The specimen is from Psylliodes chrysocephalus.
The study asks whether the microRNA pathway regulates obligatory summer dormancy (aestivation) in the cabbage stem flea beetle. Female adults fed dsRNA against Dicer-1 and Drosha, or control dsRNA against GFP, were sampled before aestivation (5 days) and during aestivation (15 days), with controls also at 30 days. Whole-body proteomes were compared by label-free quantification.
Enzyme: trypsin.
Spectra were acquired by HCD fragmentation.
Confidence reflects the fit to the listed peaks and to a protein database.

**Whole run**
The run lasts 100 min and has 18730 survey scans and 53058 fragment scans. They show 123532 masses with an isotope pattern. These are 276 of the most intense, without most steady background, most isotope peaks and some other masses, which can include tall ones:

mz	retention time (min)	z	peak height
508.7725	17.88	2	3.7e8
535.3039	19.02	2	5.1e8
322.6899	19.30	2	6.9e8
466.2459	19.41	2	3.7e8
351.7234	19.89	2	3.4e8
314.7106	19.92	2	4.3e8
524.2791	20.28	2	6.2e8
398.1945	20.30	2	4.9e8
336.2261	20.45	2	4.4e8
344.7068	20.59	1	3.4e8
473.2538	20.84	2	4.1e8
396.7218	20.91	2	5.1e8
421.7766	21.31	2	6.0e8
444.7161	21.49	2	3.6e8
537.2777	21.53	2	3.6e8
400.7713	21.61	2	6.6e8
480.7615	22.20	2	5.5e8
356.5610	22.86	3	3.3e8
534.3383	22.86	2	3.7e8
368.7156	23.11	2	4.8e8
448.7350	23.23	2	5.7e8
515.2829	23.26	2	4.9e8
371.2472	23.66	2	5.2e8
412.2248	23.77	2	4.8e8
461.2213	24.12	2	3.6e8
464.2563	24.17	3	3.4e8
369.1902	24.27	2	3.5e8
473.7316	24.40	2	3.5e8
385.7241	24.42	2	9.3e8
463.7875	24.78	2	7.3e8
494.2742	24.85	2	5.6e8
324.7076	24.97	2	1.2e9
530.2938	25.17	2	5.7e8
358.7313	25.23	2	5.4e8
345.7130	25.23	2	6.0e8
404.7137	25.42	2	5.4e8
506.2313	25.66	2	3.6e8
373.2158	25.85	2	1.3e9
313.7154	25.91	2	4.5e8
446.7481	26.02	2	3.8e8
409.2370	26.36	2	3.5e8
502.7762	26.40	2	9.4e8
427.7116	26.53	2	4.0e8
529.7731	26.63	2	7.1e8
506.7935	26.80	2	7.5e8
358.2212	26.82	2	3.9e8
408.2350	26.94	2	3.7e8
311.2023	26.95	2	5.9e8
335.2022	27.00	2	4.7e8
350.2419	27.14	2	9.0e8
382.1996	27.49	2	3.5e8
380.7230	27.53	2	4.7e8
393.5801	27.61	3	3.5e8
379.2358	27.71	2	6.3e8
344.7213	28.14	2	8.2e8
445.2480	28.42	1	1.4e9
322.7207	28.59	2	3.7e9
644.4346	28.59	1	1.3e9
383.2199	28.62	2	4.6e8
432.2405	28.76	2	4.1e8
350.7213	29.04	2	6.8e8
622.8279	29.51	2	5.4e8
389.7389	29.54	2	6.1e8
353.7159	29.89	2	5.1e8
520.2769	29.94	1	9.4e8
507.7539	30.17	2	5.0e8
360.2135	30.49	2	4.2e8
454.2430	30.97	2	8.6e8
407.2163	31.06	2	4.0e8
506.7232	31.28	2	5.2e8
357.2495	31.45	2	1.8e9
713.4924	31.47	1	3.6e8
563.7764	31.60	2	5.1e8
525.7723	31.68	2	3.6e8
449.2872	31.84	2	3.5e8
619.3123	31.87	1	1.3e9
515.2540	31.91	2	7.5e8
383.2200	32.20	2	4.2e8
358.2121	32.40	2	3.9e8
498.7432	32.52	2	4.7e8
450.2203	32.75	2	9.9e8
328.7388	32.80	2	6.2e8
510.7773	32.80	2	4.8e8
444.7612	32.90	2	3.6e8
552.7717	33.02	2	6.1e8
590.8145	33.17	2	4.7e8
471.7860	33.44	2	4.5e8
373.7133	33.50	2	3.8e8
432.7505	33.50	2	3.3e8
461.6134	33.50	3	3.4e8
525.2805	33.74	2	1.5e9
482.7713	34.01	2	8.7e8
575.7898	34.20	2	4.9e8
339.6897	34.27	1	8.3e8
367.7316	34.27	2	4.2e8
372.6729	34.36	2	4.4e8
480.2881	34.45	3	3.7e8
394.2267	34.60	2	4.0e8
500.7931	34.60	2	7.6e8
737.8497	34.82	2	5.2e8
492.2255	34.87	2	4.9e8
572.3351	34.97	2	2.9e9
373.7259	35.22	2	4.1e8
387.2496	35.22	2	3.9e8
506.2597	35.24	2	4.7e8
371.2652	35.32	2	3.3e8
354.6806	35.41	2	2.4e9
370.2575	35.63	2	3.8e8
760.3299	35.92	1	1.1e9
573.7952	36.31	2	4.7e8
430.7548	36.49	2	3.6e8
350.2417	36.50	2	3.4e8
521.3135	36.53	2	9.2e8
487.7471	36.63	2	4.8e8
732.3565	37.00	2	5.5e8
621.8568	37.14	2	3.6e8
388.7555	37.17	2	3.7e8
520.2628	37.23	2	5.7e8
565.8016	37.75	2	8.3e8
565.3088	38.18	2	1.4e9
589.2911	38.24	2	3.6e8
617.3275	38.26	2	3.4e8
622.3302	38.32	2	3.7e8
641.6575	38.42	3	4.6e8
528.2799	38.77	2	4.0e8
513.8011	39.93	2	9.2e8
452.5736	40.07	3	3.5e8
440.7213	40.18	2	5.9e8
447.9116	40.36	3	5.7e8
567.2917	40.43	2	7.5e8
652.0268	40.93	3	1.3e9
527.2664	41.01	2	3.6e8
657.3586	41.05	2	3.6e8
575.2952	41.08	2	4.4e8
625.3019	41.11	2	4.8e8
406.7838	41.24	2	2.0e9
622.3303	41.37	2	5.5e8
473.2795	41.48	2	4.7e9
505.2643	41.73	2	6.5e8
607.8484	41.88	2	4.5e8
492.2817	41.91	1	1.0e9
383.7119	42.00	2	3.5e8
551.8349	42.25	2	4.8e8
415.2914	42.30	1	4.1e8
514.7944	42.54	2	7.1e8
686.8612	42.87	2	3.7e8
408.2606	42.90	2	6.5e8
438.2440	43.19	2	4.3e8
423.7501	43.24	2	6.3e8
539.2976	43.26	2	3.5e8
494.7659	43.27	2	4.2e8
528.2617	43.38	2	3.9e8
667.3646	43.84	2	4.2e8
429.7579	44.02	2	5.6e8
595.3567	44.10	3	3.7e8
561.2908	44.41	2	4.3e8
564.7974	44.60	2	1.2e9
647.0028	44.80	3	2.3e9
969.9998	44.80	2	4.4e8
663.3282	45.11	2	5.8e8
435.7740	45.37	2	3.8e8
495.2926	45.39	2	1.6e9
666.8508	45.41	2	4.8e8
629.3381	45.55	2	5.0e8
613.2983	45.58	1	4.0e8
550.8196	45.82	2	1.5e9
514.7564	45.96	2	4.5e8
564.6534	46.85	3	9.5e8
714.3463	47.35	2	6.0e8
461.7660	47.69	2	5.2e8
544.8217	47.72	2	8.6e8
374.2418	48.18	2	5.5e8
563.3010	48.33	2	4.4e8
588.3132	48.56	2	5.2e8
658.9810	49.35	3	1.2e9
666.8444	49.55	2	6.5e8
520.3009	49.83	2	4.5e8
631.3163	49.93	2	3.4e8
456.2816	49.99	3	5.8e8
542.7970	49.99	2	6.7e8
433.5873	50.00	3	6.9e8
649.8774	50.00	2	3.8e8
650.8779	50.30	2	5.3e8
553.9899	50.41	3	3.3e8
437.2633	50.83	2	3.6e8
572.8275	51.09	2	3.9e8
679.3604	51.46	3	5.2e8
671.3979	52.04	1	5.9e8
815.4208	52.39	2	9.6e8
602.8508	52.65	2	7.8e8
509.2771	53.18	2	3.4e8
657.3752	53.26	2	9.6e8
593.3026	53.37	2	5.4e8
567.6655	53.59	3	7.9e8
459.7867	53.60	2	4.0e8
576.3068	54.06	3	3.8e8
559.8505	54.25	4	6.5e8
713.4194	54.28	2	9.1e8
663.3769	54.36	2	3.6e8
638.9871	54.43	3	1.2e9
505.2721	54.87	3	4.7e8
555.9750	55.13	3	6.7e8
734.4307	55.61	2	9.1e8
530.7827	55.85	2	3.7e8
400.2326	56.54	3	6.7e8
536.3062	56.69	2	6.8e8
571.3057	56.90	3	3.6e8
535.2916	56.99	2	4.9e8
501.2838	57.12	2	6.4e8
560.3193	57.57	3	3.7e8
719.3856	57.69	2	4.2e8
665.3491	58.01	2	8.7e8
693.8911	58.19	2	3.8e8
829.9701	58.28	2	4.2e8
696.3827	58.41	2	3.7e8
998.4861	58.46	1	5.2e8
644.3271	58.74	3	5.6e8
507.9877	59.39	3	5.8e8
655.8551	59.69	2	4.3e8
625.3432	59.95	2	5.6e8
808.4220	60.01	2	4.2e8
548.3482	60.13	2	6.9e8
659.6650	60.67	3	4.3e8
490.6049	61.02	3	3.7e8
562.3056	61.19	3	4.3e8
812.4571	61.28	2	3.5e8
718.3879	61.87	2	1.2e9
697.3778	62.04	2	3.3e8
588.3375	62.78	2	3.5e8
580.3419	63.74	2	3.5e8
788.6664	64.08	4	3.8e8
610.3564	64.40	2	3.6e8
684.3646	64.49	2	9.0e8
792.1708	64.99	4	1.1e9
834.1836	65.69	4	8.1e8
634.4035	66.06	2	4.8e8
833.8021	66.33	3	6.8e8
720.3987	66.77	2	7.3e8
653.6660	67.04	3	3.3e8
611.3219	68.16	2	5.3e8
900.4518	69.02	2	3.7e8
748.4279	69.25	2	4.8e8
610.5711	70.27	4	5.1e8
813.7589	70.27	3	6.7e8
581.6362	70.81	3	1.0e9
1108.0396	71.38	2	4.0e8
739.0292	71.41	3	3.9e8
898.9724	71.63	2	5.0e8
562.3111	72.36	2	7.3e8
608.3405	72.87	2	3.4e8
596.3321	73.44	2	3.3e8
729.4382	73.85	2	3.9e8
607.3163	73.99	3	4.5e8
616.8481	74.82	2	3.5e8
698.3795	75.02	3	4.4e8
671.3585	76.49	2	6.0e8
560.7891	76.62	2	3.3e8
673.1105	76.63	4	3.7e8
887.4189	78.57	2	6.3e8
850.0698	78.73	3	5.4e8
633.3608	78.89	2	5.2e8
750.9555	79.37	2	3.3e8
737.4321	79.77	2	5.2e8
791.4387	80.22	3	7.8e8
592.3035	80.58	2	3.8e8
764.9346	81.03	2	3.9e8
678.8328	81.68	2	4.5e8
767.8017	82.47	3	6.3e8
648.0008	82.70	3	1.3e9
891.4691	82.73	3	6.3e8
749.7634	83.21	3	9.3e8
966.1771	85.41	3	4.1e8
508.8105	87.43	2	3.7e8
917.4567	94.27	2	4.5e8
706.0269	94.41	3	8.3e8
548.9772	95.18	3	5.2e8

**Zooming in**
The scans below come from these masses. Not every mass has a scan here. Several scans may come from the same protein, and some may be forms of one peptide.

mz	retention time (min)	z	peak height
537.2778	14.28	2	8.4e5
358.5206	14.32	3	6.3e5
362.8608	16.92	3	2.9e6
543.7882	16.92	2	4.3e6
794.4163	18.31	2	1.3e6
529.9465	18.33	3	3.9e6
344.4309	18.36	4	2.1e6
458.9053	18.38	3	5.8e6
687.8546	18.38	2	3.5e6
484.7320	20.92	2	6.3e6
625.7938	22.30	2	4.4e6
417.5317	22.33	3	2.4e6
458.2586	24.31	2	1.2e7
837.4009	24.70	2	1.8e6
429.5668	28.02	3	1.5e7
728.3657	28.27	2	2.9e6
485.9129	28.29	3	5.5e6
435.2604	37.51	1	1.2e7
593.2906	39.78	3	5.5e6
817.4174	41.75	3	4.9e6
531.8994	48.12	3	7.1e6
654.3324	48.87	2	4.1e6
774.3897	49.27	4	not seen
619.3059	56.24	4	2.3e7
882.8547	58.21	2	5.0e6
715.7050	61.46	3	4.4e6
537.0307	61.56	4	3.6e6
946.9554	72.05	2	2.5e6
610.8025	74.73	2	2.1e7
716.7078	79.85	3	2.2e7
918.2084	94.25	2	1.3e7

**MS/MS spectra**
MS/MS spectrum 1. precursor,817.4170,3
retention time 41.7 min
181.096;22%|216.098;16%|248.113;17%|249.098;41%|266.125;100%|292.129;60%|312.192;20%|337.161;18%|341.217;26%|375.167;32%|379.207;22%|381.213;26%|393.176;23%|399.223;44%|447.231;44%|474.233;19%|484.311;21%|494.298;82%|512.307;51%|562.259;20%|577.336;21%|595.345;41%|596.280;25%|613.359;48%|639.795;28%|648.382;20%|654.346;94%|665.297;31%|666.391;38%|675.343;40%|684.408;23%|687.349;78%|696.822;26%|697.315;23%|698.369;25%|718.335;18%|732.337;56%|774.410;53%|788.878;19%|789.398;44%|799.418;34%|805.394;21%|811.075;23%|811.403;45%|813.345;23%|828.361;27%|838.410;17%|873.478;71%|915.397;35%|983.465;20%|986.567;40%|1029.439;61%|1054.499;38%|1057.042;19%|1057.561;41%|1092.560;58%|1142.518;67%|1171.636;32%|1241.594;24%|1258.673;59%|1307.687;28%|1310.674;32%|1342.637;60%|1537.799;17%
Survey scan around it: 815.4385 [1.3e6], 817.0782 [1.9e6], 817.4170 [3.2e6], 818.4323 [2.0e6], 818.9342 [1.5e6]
Peptide call: HQAFEAEVAAHSNAIVVLDNTGR picked at isotope +1
Match confidence: very strong
Protein: Spectrin alpha chain (PSYICH_LOCUS6512, A0A9P0G8J2)
Peak assignments: NT internal at 216.098, b2-H2O at 248.113, b2-NH3 at 249.098, b2 at 266.125, b3 at 337.161, VAAH internal at 379.207, y4 at 447.231, y5 at 562.259, b11^2+ at 596.280, b12^2+ at 639.795, y6 at 675.343, b13^2+ at 696.822, y13^2+ at 698.369, b14^2+ at 732.337, y7 at 774.410, b15^2+ at 788.878, precursor-H2O^3+ at 811.075, precursor-NH3^3+ at 811.403, b7 at 813.345, b16^2+ at 838.410, y8 at 873.478, b9 at 983.465, y9 at 986.567, b10 at 1054.499, y20^2+ at 1057.042, y21^2+ at 1092.560, y11 at 1171.636, y12 at 1258.673, y15 at 1537.799

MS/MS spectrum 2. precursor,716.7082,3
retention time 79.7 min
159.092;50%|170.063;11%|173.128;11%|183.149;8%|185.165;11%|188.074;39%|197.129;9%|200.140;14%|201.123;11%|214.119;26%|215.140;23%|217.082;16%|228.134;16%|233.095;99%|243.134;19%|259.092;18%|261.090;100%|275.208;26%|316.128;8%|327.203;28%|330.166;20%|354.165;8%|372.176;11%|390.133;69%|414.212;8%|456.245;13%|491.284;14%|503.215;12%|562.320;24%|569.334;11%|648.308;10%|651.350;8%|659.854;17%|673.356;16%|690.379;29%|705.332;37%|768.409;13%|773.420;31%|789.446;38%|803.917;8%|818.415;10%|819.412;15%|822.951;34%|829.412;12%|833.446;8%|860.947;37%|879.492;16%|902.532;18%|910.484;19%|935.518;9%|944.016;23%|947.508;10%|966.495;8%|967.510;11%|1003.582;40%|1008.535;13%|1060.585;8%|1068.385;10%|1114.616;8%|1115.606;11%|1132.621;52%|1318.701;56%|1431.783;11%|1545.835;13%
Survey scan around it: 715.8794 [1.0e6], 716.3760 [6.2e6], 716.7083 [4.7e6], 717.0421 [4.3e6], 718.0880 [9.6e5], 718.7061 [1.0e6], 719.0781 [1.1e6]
Peptide call: MEEIVNLWETLVQATDKK picked at isotope +1
Match confidence: very strong
Protein: Spectrin alpha chain (PSYICH_LOCUS6512, A0A9P0G8J2)
Peak assignments: immonium W at 159.092, TL-H2O internal at 197.129, NL-CO internal at 200.140, VN internal at 214.119, TL internal at 215.140, TD internal at 217.082, NL internal at 228.134, a2 at 233.095, EI internal at 243.134, EE internal at 259.092, b2 at 261.090, y2 at 275.208, WE internal at 316.128, IVN internal at 327.203, EEI-H2O internal at 354.165, EEI internal at 372.176, b3 at 390.133, NLW internal at 414.212, EIVN internal at 456.245, y4 at 491.284, b4 at 503.215, y5 at 562.320, y11^2+ at 659.854, y6-NH3 at 673.356, y6 at 690.379, y13^2+ at 773.420, y7 at 789.446, y14^2+ at 822.951, b7 at 829.412, y15^2+ at 879.492, y8 at 902.532, y16^2+ at 944.016, y9 at 1003.582, y17^2+ at 1008.535, y10-H2O at 1114.616, y10 at 1132.621, y11 at 1318.701, y12 at 1431.783, y13 at 1545.835

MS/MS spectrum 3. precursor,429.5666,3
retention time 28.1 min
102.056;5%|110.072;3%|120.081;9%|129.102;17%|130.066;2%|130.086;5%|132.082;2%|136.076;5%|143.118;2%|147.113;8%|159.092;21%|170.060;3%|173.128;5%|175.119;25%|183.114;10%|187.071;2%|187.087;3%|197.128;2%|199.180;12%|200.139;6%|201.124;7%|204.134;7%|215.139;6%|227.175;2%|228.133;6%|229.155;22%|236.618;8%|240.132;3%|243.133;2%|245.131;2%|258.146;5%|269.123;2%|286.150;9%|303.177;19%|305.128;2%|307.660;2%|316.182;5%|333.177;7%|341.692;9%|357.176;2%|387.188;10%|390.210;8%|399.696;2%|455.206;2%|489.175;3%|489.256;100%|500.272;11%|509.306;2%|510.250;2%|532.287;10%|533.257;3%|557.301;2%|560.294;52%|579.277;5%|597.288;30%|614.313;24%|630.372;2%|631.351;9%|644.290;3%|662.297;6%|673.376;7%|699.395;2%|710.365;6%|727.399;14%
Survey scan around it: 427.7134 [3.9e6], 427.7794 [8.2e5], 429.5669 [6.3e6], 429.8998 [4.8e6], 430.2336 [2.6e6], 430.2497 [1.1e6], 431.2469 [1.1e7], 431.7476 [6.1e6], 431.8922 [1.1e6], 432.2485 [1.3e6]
Peptide call: KEELNIAWQR
Match confidence: very strong
Protein: Spectrin alpha chain (PSYICH_LOCUS6512, A0A9P0G8J2)
Peak assignments: immonium E at 102.056, immonium W at 159.092, y1 at 175.119, LN-CO internal at 200.139, EL-CO internal at 215.139, LN internal at 228.133, y3-NH3^2+ at 236.618, b2-H2O at 240.132, EL internal at 243.133, y3^2+ at 245.131, b2 at 258.146, y2-NH3 at 286.150, y2 at 303.177, b5^2+ at 307.660, ELN internal at 357.176, b3 at 387.188, y3 at 489.256, b4 at 500.272, y4 at 560.294, b5-NH3 at 597.288, b5 at 614.313, y5 at 673.376, b6-NH3 at 710.365, b6 at 727.399

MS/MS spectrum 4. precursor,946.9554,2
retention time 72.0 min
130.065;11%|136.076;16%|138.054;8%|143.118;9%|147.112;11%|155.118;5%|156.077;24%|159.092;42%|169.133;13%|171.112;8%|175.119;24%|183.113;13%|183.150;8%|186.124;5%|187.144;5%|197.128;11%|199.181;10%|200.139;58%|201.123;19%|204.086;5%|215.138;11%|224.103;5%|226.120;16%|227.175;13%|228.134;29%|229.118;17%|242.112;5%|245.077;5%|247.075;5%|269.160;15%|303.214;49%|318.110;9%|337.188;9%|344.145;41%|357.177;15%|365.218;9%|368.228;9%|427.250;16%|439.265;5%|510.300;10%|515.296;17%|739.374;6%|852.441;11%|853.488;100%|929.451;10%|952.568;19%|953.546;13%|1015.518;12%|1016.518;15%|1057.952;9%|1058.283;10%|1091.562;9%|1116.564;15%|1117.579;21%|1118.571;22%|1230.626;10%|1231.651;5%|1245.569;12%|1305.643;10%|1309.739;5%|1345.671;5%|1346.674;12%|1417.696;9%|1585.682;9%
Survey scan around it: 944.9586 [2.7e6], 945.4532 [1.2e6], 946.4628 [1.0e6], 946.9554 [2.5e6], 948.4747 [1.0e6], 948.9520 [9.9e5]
Peptide call: ILYEQC(cam)MDLQLFYR picked at isotope +1
Match confidence: very weak
Protein: Spectrin alpha chain (PSYICH_LOCUS6512, A0A9P0G8J2), if the peptide is right
Peak assignments: immonium Y at 136.076, y1 at 175.119, a2 at 199.181, b2 at 227.175, y9 at 1245.569

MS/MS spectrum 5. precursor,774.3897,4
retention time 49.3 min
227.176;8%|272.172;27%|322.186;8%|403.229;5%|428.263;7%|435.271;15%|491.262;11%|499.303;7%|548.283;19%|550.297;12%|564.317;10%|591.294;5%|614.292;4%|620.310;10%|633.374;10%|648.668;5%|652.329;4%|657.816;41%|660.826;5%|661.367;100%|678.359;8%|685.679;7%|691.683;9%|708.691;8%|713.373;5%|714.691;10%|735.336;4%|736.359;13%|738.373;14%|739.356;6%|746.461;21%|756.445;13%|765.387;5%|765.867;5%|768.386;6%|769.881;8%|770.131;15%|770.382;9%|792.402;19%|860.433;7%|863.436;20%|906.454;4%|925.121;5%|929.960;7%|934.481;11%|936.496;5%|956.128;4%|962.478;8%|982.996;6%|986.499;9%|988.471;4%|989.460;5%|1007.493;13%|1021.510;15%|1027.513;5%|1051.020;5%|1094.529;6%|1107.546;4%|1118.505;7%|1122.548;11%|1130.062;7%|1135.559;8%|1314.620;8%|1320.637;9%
Peptide call: HALLEGDVASHQDRIESITSAANQFVER picked at isotope +1
Match confidence: very strong
Protein: Spectrin alpha chain (PSYICH_LOCUS6512, A0A9P0G8J2)
Peak assignments: b3 at 322.186, y3 at 403.229, b4 at 435.271, b15^3+ at 548.283, y4 at 550.297, b5 at 564.317, b16^3+ at 591.294, b17^3+ at 620.310, y5 at 678.359, b19^3+ at 691.683, b7 at 736.359, b14^2+ at 765.387, precursor-NH3^4+ at 769.881, precursor-NH3^4+ isotope at 770.131, precursor-NH3^4+ 2nd isotope at 770.382, y6 at 792.402, y7 at 863.436, b9 at 906.454, b17^2+ at 929.960, y8 at 934.481, y26^3+ at 962.478, b18^2+ at 986.499, y9 at 1021.510, y18^2+ at 1051.020, y19^2+ at 1094.529, b21-NH3^2+ at 1107.546, y10 at 1122.548, y20^2+ at 1130.062

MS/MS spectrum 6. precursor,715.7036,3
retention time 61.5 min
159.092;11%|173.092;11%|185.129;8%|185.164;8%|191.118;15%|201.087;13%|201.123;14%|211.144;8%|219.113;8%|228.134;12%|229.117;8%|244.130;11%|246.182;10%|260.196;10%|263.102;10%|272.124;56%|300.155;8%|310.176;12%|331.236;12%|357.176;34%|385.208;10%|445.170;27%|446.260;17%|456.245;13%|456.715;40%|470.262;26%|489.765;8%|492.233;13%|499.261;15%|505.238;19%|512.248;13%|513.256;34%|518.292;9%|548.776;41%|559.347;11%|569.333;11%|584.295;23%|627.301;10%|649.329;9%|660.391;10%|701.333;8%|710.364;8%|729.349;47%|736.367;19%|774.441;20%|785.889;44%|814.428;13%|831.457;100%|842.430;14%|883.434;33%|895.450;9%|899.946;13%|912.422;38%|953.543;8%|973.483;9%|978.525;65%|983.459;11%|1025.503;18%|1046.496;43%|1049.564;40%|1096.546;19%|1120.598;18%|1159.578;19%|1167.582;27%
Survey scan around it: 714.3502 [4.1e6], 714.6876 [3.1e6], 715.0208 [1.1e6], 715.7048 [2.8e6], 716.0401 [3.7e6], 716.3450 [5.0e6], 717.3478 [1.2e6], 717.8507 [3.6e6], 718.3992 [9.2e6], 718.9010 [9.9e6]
Peptide call: KHEALMSDLAAFGNTIDALK
Match confidence: very strong
Protein: Spectrin alpha chain (PSYICH_LOCUS6512, A0A9P0G8J2)
Peak assignments: EA-CO internal at 173.092, AL internal at 185.129, AF-CO internal at 191.118, EA internal at 201.087, DL-CO internal at 201.123, AF internal at 219.113, DL internal at 229.117, y2 at 260.196, DLA internal at 300.155, y3 at 331.236, y4 at 446.260, b8^2+ at 456.715, y9^2+ at 489.765, b9^2+ at 513.256, b10^2+ at 548.776, y5 at 559.347, b11^2+ at 584.295, y6 at 660.391, b6 at 710.364, y7 at 774.441, y8-NH3 at 814.428, y8 at 831.457, b8 at 912.422, y9 at 978.525, b9 at 1025.503, y10 at 1049.564, b10 at 1096.546, y11 at 1120.598, b11 at 1167.582
Probable co-eluting peptide: DGVIYFSMGSNLK (2+, m/z 715.85): b3 at 272.124, b4 at 385.208, y5 at 518.292, y6 at 649.329, y7 at 736.367, y8 at 883.434, y9 at 1046.496, y10 at 1159.578

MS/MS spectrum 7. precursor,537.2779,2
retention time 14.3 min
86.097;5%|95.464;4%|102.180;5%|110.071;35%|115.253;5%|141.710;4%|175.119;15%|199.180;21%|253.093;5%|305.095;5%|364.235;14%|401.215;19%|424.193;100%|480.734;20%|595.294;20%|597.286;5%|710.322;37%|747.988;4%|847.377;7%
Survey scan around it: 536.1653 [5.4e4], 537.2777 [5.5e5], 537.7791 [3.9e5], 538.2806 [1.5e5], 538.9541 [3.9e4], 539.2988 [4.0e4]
Peptide call: LLHDGHPER
Match confidence: very strong
Protein: Spectrin alpha chain (PSYICH_LOCUS6512, A0A9P0G8J2)
Peak assignments: immonium L/I at 86.097, immonium H at 110.071, y1 at 175.119, a2 at 199.180, HD internal at 253.093, b3 at 364.235, y3 at 401.215, y7^2+ at 424.193, y8^2+ at 480.734, y5 at 595.294, y6 at 710.322, y7 at 847.377

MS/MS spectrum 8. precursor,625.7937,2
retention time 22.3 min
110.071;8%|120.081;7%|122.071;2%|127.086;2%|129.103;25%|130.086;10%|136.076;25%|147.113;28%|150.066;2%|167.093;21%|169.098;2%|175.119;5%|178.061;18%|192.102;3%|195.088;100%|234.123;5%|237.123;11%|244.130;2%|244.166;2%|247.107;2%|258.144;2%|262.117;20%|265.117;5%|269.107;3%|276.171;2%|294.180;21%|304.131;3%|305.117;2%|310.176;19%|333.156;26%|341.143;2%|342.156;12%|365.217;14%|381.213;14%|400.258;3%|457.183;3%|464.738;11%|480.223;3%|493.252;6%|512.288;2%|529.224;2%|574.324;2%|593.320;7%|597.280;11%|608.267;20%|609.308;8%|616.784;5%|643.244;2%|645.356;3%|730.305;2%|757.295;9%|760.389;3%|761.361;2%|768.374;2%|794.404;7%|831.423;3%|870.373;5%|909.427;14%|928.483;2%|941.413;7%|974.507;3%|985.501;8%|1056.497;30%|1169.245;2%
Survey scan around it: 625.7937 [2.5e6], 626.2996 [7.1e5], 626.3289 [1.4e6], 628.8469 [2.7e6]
Peptide call: GHFDADNIAYK
Match confidence: very strong
Protein: Spectrin alpha chain (PSYICH_LOCUS6512, A0A9P0G8J2)
Peak assignments: immonium H at 110.071, immonium F at 120.081, y1-H2O at 129.103, y1-NH3 at 130.086, immonium Y at 136.076, y1 at 147.113, a2 at 167.093, b2 at 195.088, y2 at 310.176, b3 at 342.156, y3 at 381.213, b4 at 457.183, y10^2+ at 597.280, precursor-H2O^2+ at 616.784, b6 at 643.244, b7 at 757.295, y7 at 794.404, b8 at 870.373, y8 at 909.427, b9 at 941.413, y9 at 1056.497

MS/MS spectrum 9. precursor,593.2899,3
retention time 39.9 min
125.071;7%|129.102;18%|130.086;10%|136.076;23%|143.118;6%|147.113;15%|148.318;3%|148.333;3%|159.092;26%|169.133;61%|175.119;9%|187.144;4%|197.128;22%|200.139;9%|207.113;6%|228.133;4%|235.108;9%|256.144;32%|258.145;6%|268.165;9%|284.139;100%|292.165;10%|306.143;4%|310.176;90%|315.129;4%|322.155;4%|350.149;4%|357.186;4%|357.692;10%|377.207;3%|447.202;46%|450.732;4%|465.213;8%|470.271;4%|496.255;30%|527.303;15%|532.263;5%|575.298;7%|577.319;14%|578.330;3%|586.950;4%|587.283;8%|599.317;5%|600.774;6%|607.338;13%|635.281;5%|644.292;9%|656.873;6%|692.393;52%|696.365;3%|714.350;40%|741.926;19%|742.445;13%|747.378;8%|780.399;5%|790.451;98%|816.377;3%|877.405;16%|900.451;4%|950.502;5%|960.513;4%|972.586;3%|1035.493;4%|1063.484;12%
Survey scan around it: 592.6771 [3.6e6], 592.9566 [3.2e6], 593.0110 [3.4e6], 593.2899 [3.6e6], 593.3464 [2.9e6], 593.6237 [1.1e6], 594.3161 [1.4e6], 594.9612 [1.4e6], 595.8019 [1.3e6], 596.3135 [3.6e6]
Peptide call: RAEIEDYWHSLTEK picked at isotope +1
Match confidence: very strong
Protein: Spectrin alpha chain (PSYICH_LOCUS6512, A0A9P0G8J2)
Peak assignments: y1-H2O at 129.102, y1-NH3 at 130.086, immonium Y at 136.076, y1 at 147.113, immonium W at 159.092, y2-H2O at 258.145, b3 at 357.186, y6^2+ at 357.692, y3 at 377.207, y7^2+ at 450.732, b4 at 470.271, y8^2+ at 532.263, y5 at 577.319, precursor-H2O^3+ at 586.950, precursor-NH3^3+ at 587.283, b5 at 599.317, b9^2+ at 600.774, b10-H2O^2+ at 635.281, b10^2+ at 644.292, y6-H2O at 696.365, b7 at 877.405, y7 at 900.451, a8 at 1035.493, b8 at 1063.484

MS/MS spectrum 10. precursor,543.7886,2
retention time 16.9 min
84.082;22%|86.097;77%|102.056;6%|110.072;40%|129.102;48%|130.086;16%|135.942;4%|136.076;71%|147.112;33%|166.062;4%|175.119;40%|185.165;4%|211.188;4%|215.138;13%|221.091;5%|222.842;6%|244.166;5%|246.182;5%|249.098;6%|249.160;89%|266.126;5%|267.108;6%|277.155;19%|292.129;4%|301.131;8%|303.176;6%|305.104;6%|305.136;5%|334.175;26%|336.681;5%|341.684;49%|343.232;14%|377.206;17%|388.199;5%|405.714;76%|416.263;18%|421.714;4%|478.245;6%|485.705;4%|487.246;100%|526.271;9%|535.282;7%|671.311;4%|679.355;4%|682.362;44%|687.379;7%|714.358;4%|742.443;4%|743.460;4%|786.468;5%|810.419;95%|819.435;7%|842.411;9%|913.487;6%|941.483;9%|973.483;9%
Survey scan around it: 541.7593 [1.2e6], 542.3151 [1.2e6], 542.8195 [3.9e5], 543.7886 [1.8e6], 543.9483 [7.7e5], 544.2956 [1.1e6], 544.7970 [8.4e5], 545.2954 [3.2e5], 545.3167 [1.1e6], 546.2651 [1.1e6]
Peptide call: LYGAHEIQR
Match confidence: very strong
Protein: Spectrin alpha chain (PSYICH_LOCUS6512, A0A9P0G8J2)
Peak assignments: immonium L/I at 86.097, immonium E at 102.056, immonium H at 110.072, immonium Y at 136.076, y1 at 175.119, YG internal at 221.091, HE-H2O internal at 249.098, a2 at 249.160, GAH internal at 266.126, HE internal at 267.108, b2 at 277.155, YGA internal at 292.129, y2 at 303.176, b3 at 334.175, y5^2+ at 341.684, y6^2+ at 377.206, y7^2+ at 405.714, y3 at 416.263, y8-H2O^2+ at 478.245, y8^2+ at 487.246, b6 at 671.311, y5 at 682.362, y7 at 810.419, y8 at 973.483

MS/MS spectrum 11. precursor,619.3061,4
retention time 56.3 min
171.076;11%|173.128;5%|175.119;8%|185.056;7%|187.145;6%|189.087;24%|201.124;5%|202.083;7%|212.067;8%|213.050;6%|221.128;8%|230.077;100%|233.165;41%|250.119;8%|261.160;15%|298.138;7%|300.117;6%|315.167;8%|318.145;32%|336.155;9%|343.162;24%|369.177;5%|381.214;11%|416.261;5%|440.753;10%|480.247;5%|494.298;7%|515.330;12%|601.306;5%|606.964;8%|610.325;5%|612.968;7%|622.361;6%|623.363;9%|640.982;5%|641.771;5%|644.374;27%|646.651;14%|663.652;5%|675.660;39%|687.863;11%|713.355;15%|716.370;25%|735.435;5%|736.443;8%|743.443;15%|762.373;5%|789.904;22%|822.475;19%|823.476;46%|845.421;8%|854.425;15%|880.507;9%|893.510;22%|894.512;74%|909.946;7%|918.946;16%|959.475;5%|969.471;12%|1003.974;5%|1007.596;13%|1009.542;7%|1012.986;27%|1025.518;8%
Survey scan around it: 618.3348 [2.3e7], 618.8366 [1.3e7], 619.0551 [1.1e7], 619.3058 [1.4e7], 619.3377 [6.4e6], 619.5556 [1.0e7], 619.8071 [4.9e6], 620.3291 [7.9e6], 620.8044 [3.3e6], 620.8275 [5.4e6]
Peptide call: STFLSTEEFGHDLEHVEVLQR picked at isotope +1
Match confidence: very strong
Protein: Spectrin alpha chain (PSYICH_LOCUS6512, A0A9P0G8J2)
Peak assignments: b2-H2O at 171.076, LS-CO internal at 173.128, y1 at 175.119, b2 at 189.087, LS internal at 201.124, FL-CO internal at 233.165, FL internal at 261.160, b3-H2O at 318.145, b3 at 336.155, y3 at 416.261, y7^2+ at 440.753, y4 at 515.330, y10-H2O^2+ at 610.325, y15^3+ at 612.968, y5 at 644.374, y16^3+ at 646.651, y17^3+ at 675.660, y11^2+ at 687.863, y18^3+ at 713.355, y12^2+ at 716.370, y6 at 743.443, y19^3+ at 762.373, y13^2+ at 789.904, y14-H2O^2+ at 845.421, y14^2+ at 854.425, y7 at 880.507, y15-H2O^2+ at 909.946, y15^2+ at 918.946, y16^2+ at 969.471, y17-H2O^2+ at 1003.974, y8 at 1009.542, y17^2+ at 1012.986

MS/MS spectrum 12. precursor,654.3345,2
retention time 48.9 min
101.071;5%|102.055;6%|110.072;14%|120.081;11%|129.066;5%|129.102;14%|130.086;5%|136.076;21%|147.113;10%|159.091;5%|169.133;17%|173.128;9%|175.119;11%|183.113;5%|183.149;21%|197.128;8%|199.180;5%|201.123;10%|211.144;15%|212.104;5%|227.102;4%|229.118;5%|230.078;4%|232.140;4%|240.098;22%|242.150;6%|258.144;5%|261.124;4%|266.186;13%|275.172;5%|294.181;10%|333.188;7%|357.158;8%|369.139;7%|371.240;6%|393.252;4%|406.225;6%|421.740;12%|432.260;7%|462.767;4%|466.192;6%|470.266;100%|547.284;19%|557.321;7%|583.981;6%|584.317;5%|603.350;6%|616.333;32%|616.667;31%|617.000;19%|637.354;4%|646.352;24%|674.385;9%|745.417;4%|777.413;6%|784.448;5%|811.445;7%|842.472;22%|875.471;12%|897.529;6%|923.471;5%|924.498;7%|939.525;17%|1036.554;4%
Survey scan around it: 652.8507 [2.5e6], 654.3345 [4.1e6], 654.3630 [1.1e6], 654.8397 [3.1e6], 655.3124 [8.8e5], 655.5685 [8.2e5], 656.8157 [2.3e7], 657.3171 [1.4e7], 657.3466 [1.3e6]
Peptide call: (pyro)-QQEPPVVDVTGR
Match confidence: very strong
Protein: Spectrin alpha chain (PSYICH_LOCUS6512, A0A9P0G8J2)
Peak assignments: immonium Q at 101.071, immonium E at 102.055, y1 at 175.119, a2 at 212.104, y2 at 232.140, b2 at 240.098, VTG internal at 258.144, PPV internal at 294.181, y3 at 333.188, b3 at 369.139, PPVV internal at 393.252, y8^2+ at 421.740, y4 at 432.260, b4 at 466.192, y9^2+ at 470.266, y5 at 547.284, y6 at 646.352, y7 at 745.417, y8 at 842.472, y9 at 939.525

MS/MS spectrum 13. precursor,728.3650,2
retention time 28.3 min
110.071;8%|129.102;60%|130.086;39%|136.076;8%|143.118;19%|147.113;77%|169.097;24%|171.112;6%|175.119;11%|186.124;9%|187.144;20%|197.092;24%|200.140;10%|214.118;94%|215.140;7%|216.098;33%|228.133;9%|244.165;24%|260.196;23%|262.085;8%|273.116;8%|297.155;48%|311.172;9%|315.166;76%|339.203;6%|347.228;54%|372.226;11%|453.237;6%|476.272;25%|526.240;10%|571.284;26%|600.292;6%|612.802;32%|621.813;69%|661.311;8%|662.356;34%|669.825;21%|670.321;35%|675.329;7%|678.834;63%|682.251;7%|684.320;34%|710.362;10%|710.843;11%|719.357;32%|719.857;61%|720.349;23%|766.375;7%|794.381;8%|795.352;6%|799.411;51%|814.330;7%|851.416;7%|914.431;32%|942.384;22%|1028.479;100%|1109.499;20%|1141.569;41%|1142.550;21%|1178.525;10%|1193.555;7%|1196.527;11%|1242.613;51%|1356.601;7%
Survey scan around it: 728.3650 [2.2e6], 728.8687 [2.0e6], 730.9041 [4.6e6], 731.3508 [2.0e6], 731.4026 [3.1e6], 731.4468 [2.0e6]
Peptide call: VNTLNDHWESLK
Match confidence: very strong
Protein: Spectrin alpha chain (PSYICH_LOCUS6512, A0A9P0G8J2)
Peak assignments: immonium H at 110.071, y1-H2O at 129.102, y1-NH3 at 130.086, y1 at 147.113, a2 at 186.124, TL-CO internal at 187.144, b2-NH3 at 197.092, LN-CO internal at 200.140, b2 at 214.118, TL internal at 215.140, NT internal at 216.098, LN internal at 228.133, y2 at 260.196, b3-H2O at 297.155, b3 at 315.166, y3 at 347.228, y4 at 476.272, y9^2+ at 571.284, y10-H2O^2+ at 612.802, y10^2+ at 621.813, y5 at 662.356, y11-H2O^2+ at 669.825, y11-NH3^2+ at 670.321, y11^2+ at 678.834, precursor-H2O^2+ at 719.357, precursor-NH3^2+ at 719.857, b7 at 794.381, y6 at 799.411, y7 at 914.431, y8 at 1028.479, b9 at 1109.499, y9 at 1141.569, b10-H2O at 1178.525, b10 at 1196.527, y10 at 1242.613

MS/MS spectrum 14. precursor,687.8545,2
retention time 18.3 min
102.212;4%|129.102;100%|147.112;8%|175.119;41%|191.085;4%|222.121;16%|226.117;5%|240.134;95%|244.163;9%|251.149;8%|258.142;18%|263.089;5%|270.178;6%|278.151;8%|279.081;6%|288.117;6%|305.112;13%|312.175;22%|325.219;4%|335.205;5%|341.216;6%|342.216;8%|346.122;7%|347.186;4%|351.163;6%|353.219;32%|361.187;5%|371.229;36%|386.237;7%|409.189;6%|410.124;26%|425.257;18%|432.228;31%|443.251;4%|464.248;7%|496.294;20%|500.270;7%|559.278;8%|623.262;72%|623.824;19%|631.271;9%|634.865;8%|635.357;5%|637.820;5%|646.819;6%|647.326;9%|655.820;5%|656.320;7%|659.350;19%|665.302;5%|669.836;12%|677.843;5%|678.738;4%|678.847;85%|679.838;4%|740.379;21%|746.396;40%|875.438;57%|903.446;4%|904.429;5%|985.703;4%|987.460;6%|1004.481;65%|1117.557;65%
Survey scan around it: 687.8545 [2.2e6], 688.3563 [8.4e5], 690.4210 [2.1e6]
Peptide call: EKLEESYALHR
Match confidence: very strong
Protein: Spectrin alpha chain (PSYICH_LOCUS6512, A0A9P0G8J2)
Peak assignments: y1 at 175.119, b2-H2O at 240.134, LH internal at 251.149, b2 at 258.142, y2 at 312.175, EES internal at 346.122, b3-H2O at 353.219, b3 at 371.229, y3 at 425.257, y4 at 496.294, b4 at 500.270, y9^2+ at 559.278, y5 at 659.350, precursor-H2O^2+ at 678.847, y6 at 746.396, y7 at 875.438, y8-NH3 at 987.460, y8 at 1004.481, y9 at 1117.557

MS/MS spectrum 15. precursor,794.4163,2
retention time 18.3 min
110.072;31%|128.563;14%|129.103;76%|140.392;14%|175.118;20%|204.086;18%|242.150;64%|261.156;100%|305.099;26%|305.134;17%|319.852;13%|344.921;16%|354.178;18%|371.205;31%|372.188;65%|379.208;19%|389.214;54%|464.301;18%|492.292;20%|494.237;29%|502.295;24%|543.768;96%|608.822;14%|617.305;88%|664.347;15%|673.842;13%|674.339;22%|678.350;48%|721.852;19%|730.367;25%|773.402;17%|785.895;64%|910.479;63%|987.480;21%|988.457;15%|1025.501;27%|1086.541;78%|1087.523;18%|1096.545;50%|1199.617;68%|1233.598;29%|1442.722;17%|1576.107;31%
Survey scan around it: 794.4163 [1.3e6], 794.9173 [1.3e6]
Peptide call: LGAIHADHGDVIQNK
Match confidence: very strong
Protein: Spectrin alpha chain (PSYICH_LOCUS6512, A0A9P0G8J2)
Peak assignments: immonium H at 110.072, y1-H2O at 129.103, b3 at 242.150, y2 at 261.156, y3-H2O at 371.205, y3-NH3 at 372.188, GAIH internal at 379.208, y3 at 389.214, a5 at 464.301, b5 at 492.292, b10^2+ at 494.237, y4 at 502.295, b11^2+ at 543.768, y11^2+ at 617.305, b13^2+ at 664.347, y12^2+ at 673.842, b7 at 678.350, y7 at 773.402, precursor-NH3^2+ at 785.895, y8 at 910.479, b10 at 987.480, y9 at 1025.501, b11 at 1086.541, y10 at 1096.545, b12 at 1199.617, y11 at 1233.598

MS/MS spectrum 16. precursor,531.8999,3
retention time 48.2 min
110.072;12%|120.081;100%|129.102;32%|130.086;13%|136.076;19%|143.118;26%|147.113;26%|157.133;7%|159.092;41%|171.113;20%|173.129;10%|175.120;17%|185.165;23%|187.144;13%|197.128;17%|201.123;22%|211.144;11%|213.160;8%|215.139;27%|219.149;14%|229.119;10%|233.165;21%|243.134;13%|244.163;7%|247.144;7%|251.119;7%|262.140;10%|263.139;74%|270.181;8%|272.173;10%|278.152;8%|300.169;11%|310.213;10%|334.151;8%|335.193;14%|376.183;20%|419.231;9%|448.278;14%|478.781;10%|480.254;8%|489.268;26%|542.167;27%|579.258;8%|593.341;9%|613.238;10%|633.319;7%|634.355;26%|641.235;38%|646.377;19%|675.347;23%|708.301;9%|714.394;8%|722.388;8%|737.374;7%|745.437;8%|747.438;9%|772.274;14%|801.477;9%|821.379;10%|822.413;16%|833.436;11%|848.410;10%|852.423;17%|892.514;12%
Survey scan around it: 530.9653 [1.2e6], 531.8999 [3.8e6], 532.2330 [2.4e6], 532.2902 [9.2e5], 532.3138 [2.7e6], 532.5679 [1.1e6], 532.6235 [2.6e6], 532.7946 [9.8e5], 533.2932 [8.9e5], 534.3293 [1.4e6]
Peptide call: HC(cam)DEVMFWINDK
Match confidence: very strong
Protein: Spectrin alpha chain (PSYICH_LOCUS6512, A0A9P0G8J2)
Peak assignments: immonium H at 110.072, immonium F at 120.081, y1-H2O at 129.102, y1-NH3 at 130.086, y1 at 147.113, immonium W at 159.092, y2 at 262.140, y3 at 376.183, y4 at 489.268, b4 at 542.167, a5 at 613.238, b5 at 641.235, y5 at 675.347, b6 at 772.274, y6 at 822.413

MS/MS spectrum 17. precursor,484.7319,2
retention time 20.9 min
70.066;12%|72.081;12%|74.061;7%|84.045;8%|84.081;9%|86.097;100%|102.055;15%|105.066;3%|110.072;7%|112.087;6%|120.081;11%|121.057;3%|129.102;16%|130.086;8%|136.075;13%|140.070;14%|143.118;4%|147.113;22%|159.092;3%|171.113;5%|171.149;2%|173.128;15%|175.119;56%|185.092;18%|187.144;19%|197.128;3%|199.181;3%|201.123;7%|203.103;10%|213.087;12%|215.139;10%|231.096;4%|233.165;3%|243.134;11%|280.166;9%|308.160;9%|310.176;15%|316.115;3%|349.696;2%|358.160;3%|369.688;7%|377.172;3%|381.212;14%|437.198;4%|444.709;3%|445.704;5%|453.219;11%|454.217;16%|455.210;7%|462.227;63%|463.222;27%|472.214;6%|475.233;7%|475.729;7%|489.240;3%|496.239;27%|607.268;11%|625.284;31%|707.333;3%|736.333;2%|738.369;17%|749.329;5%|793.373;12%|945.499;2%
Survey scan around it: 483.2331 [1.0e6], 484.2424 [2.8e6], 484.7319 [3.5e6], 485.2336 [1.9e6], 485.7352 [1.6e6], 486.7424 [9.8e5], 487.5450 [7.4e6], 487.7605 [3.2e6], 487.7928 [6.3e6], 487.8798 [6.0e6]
Peptide call: ETLEDAYK
Match confidence: very strong
Protein: Spectrin alpha chain (PSYICH_LOCUS6512, A0A9P0G8J2)
Peak assignments: immonium T at 74.061, immonium E-H2O at 84.045, immonium K-NH3 at 84.081, immonium L/I at 86.097, a1 at 102.055, y1-H2O at 129.102, y1-NH3 at 130.086, immonium Y at 136.075, y1 at 147.113, TL-CO internal at 187.144, TL-H2O internal at 197.128, a2 at 203.103, b2-H2O at 213.087, TL internal at 215.139, b2 at 231.096, LE internal at 243.134, y2 at 310.176, EDA internal at 316.115, LED internal at 358.160, y6^2+ at 369.688, y3 at 381.212, b4-H2O at 455.210, precursor-H2O^2+ at 475.729, y4 at 496.239, y5-H2O at 607.268, y5 at 625.284, y6 at 738.369

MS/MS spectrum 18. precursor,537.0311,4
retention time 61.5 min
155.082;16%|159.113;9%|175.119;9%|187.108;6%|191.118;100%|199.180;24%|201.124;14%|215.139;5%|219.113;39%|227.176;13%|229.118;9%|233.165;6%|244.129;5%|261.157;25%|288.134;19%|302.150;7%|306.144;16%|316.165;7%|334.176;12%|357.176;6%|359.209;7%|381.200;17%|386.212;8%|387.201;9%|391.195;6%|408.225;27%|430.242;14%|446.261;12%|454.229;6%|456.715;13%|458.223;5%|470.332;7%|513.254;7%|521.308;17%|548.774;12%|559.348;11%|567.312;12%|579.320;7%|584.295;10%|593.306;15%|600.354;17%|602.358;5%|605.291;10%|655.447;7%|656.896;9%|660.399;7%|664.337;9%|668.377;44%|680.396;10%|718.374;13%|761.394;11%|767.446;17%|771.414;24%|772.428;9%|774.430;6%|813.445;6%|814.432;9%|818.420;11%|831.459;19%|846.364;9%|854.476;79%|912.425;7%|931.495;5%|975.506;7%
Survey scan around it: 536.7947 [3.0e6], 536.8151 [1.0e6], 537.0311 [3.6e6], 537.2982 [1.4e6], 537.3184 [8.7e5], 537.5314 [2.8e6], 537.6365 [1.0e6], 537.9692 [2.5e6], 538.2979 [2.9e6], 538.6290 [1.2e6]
Same neutral mass as scan 6, in a different charge state and at about the same time. Recurring here: scan 6's b9^2+, b10^2+, b11^2+, y4, y5, y6, y7 and y8.
Peptide call: KHEALMSDLAAFGNTIDALK
Match confidence: strong
Protein: Spectrin alpha chain (PSYICH_LOCUS6512, A0A9P0G8J2)
Peak assignments: y4 at 446.261, b8^2+ at 456.715, b9^2+ at 513.254, b10^2+ at 548.774, y5 at 559.348, b5 at 579.320, b11^2+ at 584.295, y6 at 660.399, y14^2+ at 718.374, y7 at 774.430, y8-H2O at 813.445, y8-NH3 at 814.432, y8 at 831.459, b8 at 912.425
Probable co-eluting peptide: AFSVFLFNK (2+, m/z 536.79): b2 at 219.113, y2 at 261.157, b3 at 306.144, y3 at 408.225, y4 at 521.308, y5 at 668.377, y6 at 767.446, y7 at 854.476

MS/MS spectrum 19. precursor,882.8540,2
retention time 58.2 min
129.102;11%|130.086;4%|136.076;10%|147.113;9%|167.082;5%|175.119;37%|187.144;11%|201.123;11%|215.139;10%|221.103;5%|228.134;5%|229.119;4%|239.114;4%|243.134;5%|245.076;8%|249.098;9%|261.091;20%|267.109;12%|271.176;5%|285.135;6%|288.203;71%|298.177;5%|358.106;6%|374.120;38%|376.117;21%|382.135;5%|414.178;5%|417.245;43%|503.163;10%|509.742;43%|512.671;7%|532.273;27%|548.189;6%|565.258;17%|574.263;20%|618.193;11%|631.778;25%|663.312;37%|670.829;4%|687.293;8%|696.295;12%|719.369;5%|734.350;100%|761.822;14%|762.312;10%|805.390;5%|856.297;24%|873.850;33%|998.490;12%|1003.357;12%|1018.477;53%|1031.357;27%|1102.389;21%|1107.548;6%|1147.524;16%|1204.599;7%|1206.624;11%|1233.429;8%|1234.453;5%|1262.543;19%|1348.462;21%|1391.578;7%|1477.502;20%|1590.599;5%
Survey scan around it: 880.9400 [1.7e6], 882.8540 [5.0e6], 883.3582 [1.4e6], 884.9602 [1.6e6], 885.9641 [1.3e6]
Peptide call: (pyro)-QMMEDEHFAMDEIR
Match confidence: very strong
Protein: Spectrin alpha chain (PSYICH_LOCUS6512, A0A9P0G8J2)
Peak assignments: y1 at 175.119, EI-CO internal at 215.139, EH-CO internal at 239.114, EI internal at 243.134, ED internal at 245.076, EH-H2O internal at 249.098, ME internal at 261.091, EH internal at 267.109, y2-NH3 at 271.176, HF internal at 285.135, y2 at 288.203, MED-H2O internal at 358.106, b3 at 374.120, MED internal at 376.117, DEH internal at 382.135, EHF internal at 414.178, y3 at 417.245, b4 at 503.163, y8^2+ at 509.742, y4 at 532.273, y9-H2O^2+ at 565.258, y9^2+ at 574.263, b5 at 618.193, y10^2+ at 631.778, y5 at 663.312, y11-H2O^2+ at 687.293, y11^2+ at 696.295, y6 at 734.350, y12^2+ at 761.822, precursor-H2O^2+ at 873.850, y8 at 1018.477, b8 at 1031.357, b9 at 1102.389, y9 at 1147.524, b10 at 1233.429, y10 at 1262.543, b11 at 1348.462, y11 at 1391.578, b12 at 1477.502, b13 at 1590.599

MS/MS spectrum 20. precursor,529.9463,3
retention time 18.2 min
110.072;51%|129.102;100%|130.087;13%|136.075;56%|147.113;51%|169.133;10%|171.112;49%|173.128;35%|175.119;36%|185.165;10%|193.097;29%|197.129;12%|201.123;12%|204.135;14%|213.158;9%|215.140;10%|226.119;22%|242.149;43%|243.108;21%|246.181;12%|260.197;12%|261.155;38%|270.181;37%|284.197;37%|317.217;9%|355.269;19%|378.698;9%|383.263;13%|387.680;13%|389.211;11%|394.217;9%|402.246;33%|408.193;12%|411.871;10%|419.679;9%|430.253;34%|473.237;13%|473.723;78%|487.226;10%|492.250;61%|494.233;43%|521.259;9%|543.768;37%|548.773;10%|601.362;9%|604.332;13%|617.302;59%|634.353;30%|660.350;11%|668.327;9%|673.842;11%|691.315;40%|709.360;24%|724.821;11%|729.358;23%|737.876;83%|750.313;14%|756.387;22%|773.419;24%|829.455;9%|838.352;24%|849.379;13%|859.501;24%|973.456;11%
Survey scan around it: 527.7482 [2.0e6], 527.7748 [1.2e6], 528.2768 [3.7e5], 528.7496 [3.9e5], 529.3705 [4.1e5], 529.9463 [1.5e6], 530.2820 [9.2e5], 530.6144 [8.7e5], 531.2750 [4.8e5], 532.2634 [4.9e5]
The same neutral mass as scan 15, in a different charge state and at about the same time. Shared peaks include scan 15's b3, b10^2+, b11^2+, y2, y3, y7, y11^2+ and y12^2+.
Peptide call: LGAIHADHGDVIQNK
Match confidence: very strong
Protein: Spectrin alpha chain (PSYICH_LOCUS6512, A0A9P0G8J2)
Peak assignments: immonium H at 110.072, y1-H2O at 129.102, y1-NH3 at 130.087, y1 at 147.113, b2 at 171.112, b3 at 242.149, y2 at 261.155, y7-NH3^2+ at 378.698, y3 at 389.211, y14^3+ at 492.250, b10^2+ at 494.233, b11^2+ at 543.768, y10^2+ at 548.773, y5 at 601.362, y11^2+ at 617.302, b7-H2O at 660.350, y12^2+ at 673.842, y13^2+ at 709.360, y14-NH3^2+ at 729.358, y14^2+ at 737.876, y7-NH3 at 756.387, y7 at 773.419

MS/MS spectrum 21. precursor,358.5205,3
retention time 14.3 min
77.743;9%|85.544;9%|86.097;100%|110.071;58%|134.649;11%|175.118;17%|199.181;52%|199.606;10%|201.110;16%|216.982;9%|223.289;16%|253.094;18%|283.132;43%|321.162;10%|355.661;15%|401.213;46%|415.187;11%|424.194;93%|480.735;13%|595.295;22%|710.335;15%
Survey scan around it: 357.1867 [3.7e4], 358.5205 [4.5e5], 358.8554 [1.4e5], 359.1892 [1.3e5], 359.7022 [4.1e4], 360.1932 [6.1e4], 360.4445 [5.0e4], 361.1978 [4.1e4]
Same neutral mass as scan 7, in a different charge state and at about the same time. Shared peaks include scan 7's y1, y3, y5, y7^2+ and y8^2+.
Peptide call: LLHDGHPER
Match confidence: very strong
Protein: Spectrin alpha chain (PSYICH_LOCUS6512, A0A9P0G8J2)
Peak assignments: immonium L/I at 86.097, immonium H at 110.071, y1 at 175.118, a2 at 199.181, y3^2+ at 201.110, HD internal at 253.094, y7^3+ at 283.132, y6^2+ at 355.661, y3 at 401.213, y7-H2O^2+ at 415.187, y7^2+ at 424.194, y8^2+ at 480.735, y5 at 595.295

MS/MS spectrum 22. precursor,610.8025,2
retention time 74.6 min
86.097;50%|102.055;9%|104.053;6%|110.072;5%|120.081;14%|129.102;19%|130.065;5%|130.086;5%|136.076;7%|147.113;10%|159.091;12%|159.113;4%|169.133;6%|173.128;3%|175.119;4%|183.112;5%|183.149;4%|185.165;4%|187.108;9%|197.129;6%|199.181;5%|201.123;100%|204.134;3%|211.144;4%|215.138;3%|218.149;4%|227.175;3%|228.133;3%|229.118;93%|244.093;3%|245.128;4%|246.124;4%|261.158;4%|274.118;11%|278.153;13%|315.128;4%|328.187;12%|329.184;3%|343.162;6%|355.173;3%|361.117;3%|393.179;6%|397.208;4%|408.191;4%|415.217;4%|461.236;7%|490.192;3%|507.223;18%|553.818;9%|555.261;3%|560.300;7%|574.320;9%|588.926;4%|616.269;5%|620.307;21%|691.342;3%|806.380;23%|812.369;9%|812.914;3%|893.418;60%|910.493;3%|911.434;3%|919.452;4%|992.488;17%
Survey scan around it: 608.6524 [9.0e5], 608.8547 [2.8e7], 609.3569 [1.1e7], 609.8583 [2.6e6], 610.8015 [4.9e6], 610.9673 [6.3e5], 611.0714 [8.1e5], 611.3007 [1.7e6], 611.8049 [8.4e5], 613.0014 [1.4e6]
Peptide call: DLVSWINDMK
Match confidence: very strong
Protein: Spectrin alpha chain (PSYICH_LOCUS6512, A0A9P0G8J2)
Peak assignments: immonium L/I at 86.097, immonium M at 104.053, y1-H2O at 129.102, y1-NH3 at 130.086, y1 at 147.113, immonium W at 159.091, VS-CO internal at 159.113, VS internal at 187.108, a2 at 201.123, IN internal at 228.133, b2 at 229.118, SW-CO internal at 246.124, SW internal at 274.118, y2 at 278.153, b3 at 328.187, IND internal at 343.162, NDM internal at 361.117, y3 at 393.179, b4-H2O at 397.208, b4 at 415.217, y4-NH3 at 490.192, y4 at 507.223, y5 at 620.307, y6 at 806.380, y7 at 893.418, y8 at 992.488

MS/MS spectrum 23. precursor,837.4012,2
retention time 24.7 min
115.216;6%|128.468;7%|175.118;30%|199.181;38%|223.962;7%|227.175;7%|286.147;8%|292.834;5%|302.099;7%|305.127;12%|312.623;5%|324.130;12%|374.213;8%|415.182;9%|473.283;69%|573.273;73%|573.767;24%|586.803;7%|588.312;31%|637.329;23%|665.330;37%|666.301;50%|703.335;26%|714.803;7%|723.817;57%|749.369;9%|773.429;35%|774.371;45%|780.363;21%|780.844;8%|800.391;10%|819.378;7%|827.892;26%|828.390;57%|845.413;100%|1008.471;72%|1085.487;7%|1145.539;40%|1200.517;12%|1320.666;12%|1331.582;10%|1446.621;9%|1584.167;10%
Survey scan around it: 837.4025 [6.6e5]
Peptide call: LIDGEHYAADDVAQR picked at isotope +1
Match confidence: very strong
Protein: Spectrin alpha chain (PSYICH_LOCUS6512, A0A9P0G8J2)
Peak assignments: y1 at 175.118, a2 at 199.181, b2 at 227.175, y2-NH3 at 286.147, DGE internal at 302.099, GEH internal at 324.130, y3 at 374.213, IDGE internal at 415.182, y4 at 473.283, y10^2+ at 573.273, y5 at 588.312, a6 at 637.329, b6 at 665.330, y12^2+ at 666.301, y6 at 703.335, y13-H2O^2+ at 714.803, y13^2+ at 723.817, y7 at 774.371, y14^2+ at 780.363, a7 at 800.391, precursor-H2O^2+ at 827.892, b7 at 828.390, y8 at 845.413, y9 at 1008.471, b10 at 1085.487, y10 at 1145.539, b11 at 1200.517, y12 at 1331.582, y13 at 1446.621

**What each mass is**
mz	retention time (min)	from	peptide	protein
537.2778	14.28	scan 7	LLHDGHPER	Spectrin alpha chain (A0A9P0G8J2)
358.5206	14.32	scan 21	LLHDGHPER	Spectrin alpha chain (A0A9P0G8J2)
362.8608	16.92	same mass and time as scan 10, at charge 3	LYGAHEIQR	Spectrin alpha chain (A0A9P0G8J2)
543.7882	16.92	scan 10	LYGAHEIQR	Spectrin alpha chain (A0A9P0G8J2)
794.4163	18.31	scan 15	LGAIHADHGDVIQNK	Spectrin alpha chain (A0A9P0G8J2)
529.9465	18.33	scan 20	LGAIHADHGDVIQNK	Spectrin alpha chain (A0A9P0G8J2)
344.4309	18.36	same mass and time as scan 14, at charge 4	EKLEESYALHR	Spectrin alpha chain (A0A9P0G8J2)
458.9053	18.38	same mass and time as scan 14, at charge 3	EKLEESYALHR	Spectrin alpha chain (A0A9P0G8J2)
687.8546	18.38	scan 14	EKLEESYALHR	Spectrin alpha chain (A0A9P0G8J2)
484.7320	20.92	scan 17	ETLEDAYK	Spectrin alpha chain (A0A9P0G8J2)
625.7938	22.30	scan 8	GHFDADNIAYK	Spectrin alpha chain (A0A9P0G8J2)
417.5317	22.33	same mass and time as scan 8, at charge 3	GHFDADNIAYK	Spectrin alpha chain (A0A9P0G8J2)
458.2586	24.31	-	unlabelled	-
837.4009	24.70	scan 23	LIDGEHYAADDVAQR picked at isotope +1	Spectrin alpha chain (A0A9P0G8J2)
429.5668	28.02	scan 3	KEELNIAWQR	Spectrin alpha chain (A0A9P0G8J2)
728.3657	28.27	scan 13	VNTLNDHWESLK	Spectrin alpha chain (A0A9P0G8J2)
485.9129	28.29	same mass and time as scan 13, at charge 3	VNTLNDHWESLK	Spectrin alpha chain (A0A9P0G8J2)
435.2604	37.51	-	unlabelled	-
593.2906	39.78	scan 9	RAEIEDYWHSLTEK picked at isotope +1	Spectrin alpha chain (A0A9P0G8J2)
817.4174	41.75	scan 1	HQAFEAEVAAHSNAIVVLDNTGR picked at isotope +1	Spectrin alpha chain (A0A9P0G8J2)
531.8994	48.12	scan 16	HC(cam)DEVMFWINDK	Spectrin alpha chain (A0A9P0G8J2)
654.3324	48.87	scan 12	(pyro)-QQEPPVVDVTGR	Spectrin alpha chain (A0A9P0G8J2)
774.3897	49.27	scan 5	HALLEGDVASHQDRIESITSAANQFVER picked at isotope +1	Spectrin alpha chain (A0A9P0G8J2)
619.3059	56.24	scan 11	STFLSTEEFGHDLEHVEVLQR picked at isotope +1	Spectrin alpha chain (A0A9P0G8J2)
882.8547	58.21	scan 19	(pyro)-QMMEDEHFAMDEIR	Spectrin alpha chain (A0A9P0G8J2)
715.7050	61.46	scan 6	KHEALMSDLAAFGNTIDALK	Spectrin alpha chain (A0A9P0G8J2)
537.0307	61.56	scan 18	KHEALMSDLAAFGNTIDALK	Spectrin alpha chain (A0A9P0G8J2)
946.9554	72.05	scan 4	ILYEQC(cam)MDLQLFYR picked at isotope +1 (only a guess)	Spectrin alpha chain (A0A9P0G8J2), if the peptide is right
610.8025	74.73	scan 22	DLVSWINDMK	Spectrin alpha chain (A0A9P0G8J2)
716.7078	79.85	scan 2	MEEIVNLWETLVQATDKK picked at isotope +1	Spectrin alpha chain (A0A9P0G8J2)
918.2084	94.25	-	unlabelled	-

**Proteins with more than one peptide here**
- Scans 1, 2, 3, 5, 6, 7, 8, 9, 10, 11, 12, 13, 14, 15, 16, 17, 18, 19, 20, 21, 22 and 23: 19 peptides of Spectrin alpha chain (PSYICH_LOCUS6512, A0A9P0G8J2). These scans cover residues 89-111, 161-193, 219-227, 234-243, 255-263, 325-353, 359-369, 376-385, 537-551, 571-578, 657-674, 724-762, 853-866, 869-880, 935-954 and 962-973 of its 2415 residues. Scan 4 may belong here too.